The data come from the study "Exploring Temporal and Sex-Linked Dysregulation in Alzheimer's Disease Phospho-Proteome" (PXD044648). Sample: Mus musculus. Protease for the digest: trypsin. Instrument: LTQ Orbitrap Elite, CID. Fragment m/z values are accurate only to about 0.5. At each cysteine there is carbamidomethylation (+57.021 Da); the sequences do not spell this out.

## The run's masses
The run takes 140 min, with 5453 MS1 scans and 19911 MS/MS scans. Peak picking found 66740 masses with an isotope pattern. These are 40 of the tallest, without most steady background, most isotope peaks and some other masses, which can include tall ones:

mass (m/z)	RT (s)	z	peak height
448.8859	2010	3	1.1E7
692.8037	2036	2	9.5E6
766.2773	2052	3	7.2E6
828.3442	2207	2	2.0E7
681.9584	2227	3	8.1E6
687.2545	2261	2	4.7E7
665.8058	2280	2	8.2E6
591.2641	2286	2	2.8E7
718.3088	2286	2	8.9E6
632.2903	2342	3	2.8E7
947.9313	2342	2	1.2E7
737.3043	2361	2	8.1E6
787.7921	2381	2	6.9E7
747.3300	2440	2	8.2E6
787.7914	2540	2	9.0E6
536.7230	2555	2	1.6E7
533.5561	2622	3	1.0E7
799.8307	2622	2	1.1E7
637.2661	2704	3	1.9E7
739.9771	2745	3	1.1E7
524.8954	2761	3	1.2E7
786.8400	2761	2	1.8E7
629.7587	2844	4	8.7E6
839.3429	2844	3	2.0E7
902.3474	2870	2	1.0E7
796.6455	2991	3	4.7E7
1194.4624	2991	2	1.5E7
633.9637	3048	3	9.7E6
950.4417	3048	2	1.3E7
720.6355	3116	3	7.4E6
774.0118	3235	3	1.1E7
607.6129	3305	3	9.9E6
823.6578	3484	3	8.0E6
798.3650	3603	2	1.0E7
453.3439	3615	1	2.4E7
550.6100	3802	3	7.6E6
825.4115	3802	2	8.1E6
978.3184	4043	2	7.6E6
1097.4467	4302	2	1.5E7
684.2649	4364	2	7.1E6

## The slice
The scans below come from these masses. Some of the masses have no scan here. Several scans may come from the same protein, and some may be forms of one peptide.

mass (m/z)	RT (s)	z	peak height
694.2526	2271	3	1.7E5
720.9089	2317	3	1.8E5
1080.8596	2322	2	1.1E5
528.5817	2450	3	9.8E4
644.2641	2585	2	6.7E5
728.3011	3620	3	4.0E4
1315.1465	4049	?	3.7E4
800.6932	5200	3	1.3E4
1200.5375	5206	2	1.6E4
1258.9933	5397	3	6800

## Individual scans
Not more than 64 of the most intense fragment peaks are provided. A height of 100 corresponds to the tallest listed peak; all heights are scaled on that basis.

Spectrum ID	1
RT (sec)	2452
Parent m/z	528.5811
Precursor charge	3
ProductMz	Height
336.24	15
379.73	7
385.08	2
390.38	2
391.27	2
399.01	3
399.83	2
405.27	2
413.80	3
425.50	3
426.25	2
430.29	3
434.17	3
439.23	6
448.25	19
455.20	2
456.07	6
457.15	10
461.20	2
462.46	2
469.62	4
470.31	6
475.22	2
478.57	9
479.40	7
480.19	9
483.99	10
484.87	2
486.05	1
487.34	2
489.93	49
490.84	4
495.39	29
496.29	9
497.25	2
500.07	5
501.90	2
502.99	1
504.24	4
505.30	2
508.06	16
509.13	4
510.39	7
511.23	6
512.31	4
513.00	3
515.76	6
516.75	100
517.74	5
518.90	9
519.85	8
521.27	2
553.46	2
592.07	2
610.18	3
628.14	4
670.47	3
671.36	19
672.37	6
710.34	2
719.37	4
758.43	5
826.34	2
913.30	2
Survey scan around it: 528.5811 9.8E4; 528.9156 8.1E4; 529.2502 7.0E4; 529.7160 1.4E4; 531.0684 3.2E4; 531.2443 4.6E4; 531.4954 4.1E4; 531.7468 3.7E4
Call: KSSTGS[+79.9663]PTSPINAEK (45%); alternatively KS[+79.9663]STGSPTSPINAEK (20%); alternatively KSS[+79.9663]TGSPTSPINAEK (15%); alternatively KSST[+79.9663]GSPTSPINAEK (15%)
From: Myosin light chain kinase, smooth muscle (Mylk, Q6PDN3)
Fragment matches (top candidate): b9-H2O^2 = 448.25 | y6 = 671.36 | y6^2 = 336.24 | b9^2 or b10-H3PO4^2 = 457.15 | y9^2 = 478.57 | y7^2 = 379.73 | y6 isotope = 672.37 | y7 = 758.43 | b6 = 628.14 | b8^2 = 413.80 | b14-H3PO4^2 = 670.47 | y8^2 = 430.29 | b9 = 913.30 | b8 = 826.34

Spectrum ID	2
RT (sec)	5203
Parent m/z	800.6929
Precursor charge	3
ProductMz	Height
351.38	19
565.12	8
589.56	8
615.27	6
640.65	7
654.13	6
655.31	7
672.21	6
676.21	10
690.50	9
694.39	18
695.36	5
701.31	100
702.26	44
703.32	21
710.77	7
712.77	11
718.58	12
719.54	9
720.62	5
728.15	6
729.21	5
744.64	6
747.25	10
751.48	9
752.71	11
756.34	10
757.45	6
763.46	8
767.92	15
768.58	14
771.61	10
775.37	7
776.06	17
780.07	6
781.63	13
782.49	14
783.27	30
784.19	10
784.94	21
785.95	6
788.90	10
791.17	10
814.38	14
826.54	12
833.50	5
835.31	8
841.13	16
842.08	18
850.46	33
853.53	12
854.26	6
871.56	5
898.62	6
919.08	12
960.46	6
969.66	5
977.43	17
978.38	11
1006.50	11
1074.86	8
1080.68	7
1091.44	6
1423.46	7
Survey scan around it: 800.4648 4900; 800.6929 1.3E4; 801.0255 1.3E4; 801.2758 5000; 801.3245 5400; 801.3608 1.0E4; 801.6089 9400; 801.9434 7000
Call: [-17.0265]-QNS[+79.9663]ATESAESIEIYIPEAQTR (80%); alternatively [-17.0265]-QNSAT[+79.9663]ESAESIEIYIPEAQTR (5%)
From: Disks large-associated protein 1 (Dlgap1, Q9D415)
Fragment matches (top candidate): y6 = 701.31 | y6 isotope = 702.26 | b15^2 = 850.46 | b14-H2O^2 = 784.94 | y6^2 = 351.38 | y8 = 977.43 | precursor-H3PO4^3 = 767.92 | y7 = 814.38 | y8 isotope = 978.38 | b13^2 = 712.77 | b6-H2O = 676.21 | b5 = 565.12 | y13^2 = 775.37 | b13 = 1423.46 | b14-H3PO4^2 = 744.64

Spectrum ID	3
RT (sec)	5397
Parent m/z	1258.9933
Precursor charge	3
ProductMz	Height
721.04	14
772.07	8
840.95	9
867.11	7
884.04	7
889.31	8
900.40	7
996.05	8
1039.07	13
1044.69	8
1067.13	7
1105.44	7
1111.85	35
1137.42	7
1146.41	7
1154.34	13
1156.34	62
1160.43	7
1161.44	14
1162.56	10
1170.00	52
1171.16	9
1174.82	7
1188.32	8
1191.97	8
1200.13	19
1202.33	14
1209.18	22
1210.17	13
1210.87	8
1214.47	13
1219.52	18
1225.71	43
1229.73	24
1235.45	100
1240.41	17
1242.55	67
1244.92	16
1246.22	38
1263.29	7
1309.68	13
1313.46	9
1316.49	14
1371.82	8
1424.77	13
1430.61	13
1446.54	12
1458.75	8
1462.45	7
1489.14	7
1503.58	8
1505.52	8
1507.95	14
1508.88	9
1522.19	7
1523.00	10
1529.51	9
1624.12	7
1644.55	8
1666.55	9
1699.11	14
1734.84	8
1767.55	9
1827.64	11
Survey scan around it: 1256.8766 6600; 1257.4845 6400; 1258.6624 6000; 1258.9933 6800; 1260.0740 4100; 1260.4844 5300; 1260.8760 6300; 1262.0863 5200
Call: unknown

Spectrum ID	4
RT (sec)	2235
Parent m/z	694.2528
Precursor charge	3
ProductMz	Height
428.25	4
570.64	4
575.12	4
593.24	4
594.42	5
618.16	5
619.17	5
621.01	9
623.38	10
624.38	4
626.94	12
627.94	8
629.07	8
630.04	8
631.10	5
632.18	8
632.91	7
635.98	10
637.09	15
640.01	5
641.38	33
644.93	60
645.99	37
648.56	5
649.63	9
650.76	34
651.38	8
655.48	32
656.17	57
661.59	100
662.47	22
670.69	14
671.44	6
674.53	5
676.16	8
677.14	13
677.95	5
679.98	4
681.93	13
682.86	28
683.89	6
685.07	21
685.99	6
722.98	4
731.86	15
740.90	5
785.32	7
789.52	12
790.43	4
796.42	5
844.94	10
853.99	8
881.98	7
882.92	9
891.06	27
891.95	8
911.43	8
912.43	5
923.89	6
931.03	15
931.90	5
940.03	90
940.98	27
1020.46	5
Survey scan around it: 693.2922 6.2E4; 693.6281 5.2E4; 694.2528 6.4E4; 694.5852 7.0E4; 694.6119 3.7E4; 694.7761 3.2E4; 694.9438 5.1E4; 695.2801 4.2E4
Call: AMGDEDS[+79.9663]GDSDTS[+79.9663]PKPSPK (35%); alternatively AMGDEDS[+79.9663]GDSDTSPKPS[+79.9663]PK (20%); alternatively AMGDEDSGDSDTS[+79.9663]PKPS[+79.9663]PK (10%); alternatively AMGDEDSGDS[+79.9663]DTS[+79.9663]PKPSPK (5%); alternatively something unlisted (30%)
From: Disks large-associated protein 1 (Dlgap1, Q9D415), if the peptide is right
Fragment matches (top candidate): precursor-H3PO4^3 = 661.59 | y17^2 = 940.03 | y13-H3PO4^2 = 682.86 | y17-H3PO4^2 = 891.06 | y17-H2O^2 = 931.03 | y13^2 = 731.86 | y18^3 = 670.69 | y17^3 = 626.94 | y14^2 = 789.52 | y15-H2O^2 = 844.94 | y16^2 = 911.43 | y15^2 = 853.99 | b6 = 619.17 | y4 = 428.25

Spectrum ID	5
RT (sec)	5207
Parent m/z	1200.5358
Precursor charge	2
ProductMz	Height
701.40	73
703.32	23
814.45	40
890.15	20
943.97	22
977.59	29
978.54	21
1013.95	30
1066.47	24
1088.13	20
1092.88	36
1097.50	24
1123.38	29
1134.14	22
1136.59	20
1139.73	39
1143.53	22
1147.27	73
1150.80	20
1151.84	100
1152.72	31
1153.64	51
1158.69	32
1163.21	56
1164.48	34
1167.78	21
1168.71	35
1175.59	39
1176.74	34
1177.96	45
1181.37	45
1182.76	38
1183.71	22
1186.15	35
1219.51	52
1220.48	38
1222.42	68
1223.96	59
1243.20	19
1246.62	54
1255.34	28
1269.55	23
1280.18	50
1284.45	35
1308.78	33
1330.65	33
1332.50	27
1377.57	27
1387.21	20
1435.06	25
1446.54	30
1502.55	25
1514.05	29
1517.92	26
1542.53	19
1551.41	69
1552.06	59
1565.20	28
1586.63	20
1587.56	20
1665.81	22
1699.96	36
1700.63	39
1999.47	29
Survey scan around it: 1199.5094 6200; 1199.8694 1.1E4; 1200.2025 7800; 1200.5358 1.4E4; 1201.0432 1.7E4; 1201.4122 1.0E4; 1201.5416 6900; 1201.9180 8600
Call: [-17.0265]-QNSATES[+79.9663]AESIEIYIPEAQTR (30%); alternatively [-17.0265]-QNS[+79.9663]ATESAESIEIYIPEAQTR (30%); alternatively [-17.0265]-QNSAT[+79.9663]ESAESIEIYIPEAQTR (20%); alternatively something unlisted (20%)
From: Disks large-associated protein 1 (Dlgap1, Q9D415)
Fragment matches (top candidate): precursor-H3PO4^2 = 1151.84 | y6 = 701.40 | y10 = 1219.51 | b11 = 1181.37 | y7 = 814.45 | y10 isotope = 1220.48 | y8 = 977.59 | y11 = 1332.50 | y8 isotope = 978.54 | b14 = 1586.63 | b14 isotope = 1587.56 | y19^2 = 1088.13

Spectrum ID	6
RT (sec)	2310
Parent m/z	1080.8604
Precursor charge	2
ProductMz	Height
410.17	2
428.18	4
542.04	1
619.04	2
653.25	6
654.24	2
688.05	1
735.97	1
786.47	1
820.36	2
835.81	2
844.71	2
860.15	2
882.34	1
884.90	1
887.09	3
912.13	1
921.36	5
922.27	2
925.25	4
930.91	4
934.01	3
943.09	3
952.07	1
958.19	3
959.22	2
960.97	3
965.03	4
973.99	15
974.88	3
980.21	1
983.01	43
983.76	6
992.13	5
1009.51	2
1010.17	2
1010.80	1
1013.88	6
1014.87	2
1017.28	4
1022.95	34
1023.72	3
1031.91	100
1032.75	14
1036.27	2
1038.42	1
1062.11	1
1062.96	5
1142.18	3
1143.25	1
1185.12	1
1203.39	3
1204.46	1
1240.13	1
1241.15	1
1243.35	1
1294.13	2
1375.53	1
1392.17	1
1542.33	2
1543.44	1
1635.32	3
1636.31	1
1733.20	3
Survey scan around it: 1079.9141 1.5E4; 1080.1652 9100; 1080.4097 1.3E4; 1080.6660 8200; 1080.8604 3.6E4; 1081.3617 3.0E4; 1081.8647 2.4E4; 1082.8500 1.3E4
Call: AMGDEDS[+79.9663]GDS[+79.9663]DTS[+79.9663]PKPSPK (85%); alternatively AMGDEDS[+79.9663]GDSDT[+79.9663]S[+79.9663]PKPSPK (10%)
From: Disks large-associated protein 1 (Dlgap1, Q9D415)
Fragment matches (top candidate): precursor-H3PO4^2 = 1031.91 | y6 = 653.25 | y8 = 921.36 | y17-H3PO4^2 = 930.91 | y4 = 428.18 | b9 = 958.19 | b15-H3PO4 = 1635.32 | b11-H3PO4 = 1142.18 | y10 = 1203.39 | b6 = 619.04 | y7 = 820.36 | y8 isotope = 922.27 | b9 isotope = 959.22 | y6 isotope = 654.24 | b9-H3PO4 = 860.15 | b15-H3PO4 isotope = 1636.31 | y10 isotope = 1204.46 | b11-H3PO4 isotope = 1143.25 | b12-H3PO4 = 1243.35

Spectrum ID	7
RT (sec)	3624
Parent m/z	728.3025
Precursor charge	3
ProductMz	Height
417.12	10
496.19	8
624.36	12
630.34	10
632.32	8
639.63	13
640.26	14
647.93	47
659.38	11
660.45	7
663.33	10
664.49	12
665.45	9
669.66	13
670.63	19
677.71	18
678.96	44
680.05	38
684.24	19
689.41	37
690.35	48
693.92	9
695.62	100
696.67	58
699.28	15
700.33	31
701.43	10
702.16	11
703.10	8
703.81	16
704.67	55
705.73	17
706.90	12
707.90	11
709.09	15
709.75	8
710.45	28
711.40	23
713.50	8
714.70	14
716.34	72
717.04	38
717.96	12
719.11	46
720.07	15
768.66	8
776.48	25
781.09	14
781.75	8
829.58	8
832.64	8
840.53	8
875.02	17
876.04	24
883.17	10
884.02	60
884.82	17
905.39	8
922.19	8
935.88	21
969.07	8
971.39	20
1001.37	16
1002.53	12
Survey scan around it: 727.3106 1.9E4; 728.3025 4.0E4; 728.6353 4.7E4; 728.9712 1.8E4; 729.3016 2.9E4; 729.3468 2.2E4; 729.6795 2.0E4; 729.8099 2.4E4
Call: GDMISQSGLS[+79.9663]NSTESLDSM[+15.9949]K (25%); alternatively GDMISQSGLSNSTESLDS[+79.9663]M[+15.9949]K (15%); alternatively GDMISQSGLSNSTES[+79.9663]LDSM[+15.9949]K (15%); alternatively GDMISQSGLSNS[+79.9663]TESLDSM[+15.9949]K (15%); alternatively something unlisted (30%)
From: Disks large-associated protein 1 (Dlgap1, Q9D415), if the peptide is right
Fragment matches (top candidate): y16^2 = 884.02 | y12^2 = 704.67 | y11^2 = 647.93 | b8 or y14^2 = 776.48 | y15^2 = 840.53 | y4 = 496.19 | b6 = 632.32

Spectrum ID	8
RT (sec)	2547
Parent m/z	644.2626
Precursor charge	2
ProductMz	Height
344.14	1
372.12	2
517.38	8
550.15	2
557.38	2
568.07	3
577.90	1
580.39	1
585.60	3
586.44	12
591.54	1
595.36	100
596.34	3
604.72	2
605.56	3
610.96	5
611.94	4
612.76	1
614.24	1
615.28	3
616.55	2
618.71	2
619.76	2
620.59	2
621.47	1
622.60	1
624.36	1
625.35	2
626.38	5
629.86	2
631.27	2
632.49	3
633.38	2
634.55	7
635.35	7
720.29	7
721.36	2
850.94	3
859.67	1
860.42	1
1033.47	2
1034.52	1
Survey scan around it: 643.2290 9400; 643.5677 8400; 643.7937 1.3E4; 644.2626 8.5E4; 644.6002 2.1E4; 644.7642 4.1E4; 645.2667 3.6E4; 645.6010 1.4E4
Call: SS[+79.9663]PSESPLM[+15.9949]EK (65%); alternatively S[+79.9663]SPSESPLM[+15.9949]EK (25%)
From: Sodium-dependent phosphate transporter 1 (Slc20a1, Q61609)
Fragment matches (top candidate): precursor-H3PO4^2 = 595.36 | y9^2 = 517.38 | y6 = 720.29 | y5-H2O = 615.28 | b5 = 568.07 | y9 = 1033.47 | y6 isotope = 721.36 | y9 isotope = 1034.52

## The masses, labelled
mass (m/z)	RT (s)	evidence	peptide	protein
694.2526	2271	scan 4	AMGDEDS[+79.9663]GDSDTS[+79.9663]PKPSPK (only a guess)	Dlgap1, if the peptide is right
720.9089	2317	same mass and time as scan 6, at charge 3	AMGDEDS[+79.9663]GDS[+79.9663]DTS[+79.9663]PKPSPK (site uncertain)	Dlgap1
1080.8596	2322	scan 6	AMGDEDS[+79.9663]GDS[+79.9663]DTS[+79.9663]PKPSPK (site uncertain)	Dlgap1
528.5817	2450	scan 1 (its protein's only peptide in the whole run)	KSSTGS[+79.9663]PTSPINAEK (site uncertain)	Mylk (rests on one peptide)
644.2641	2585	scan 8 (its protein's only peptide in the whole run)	SS[+79.9663]PSESPLM[+15.9949]EK (site uncertain)	Slc20a1 (rests on one peptide)
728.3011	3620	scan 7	GDMISQSGLS[+79.9663]NSTESLDSM[+15.9949]K (only a guess)	Dlgap1, if the peptide is right
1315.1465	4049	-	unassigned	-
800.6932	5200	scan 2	[-17.0265]-QNS[+79.9663]ATESAESIEIYIPEAQTR (site uncertain)	Dlgap1
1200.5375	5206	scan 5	[-17.0265]-QNSATES[+79.9663]AESIEIYIPEAQTR (site uncertain)	Dlgap1
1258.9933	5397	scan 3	unassigned	-

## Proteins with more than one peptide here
- Scans 2, 5 and 6: 2 peptides of Disks large-associated protein 1 (Dlgap1, Q9D415). These scans cover residues 356-374 and 971-991 of its 992 residues. Scans 4 and 7 may belong here too.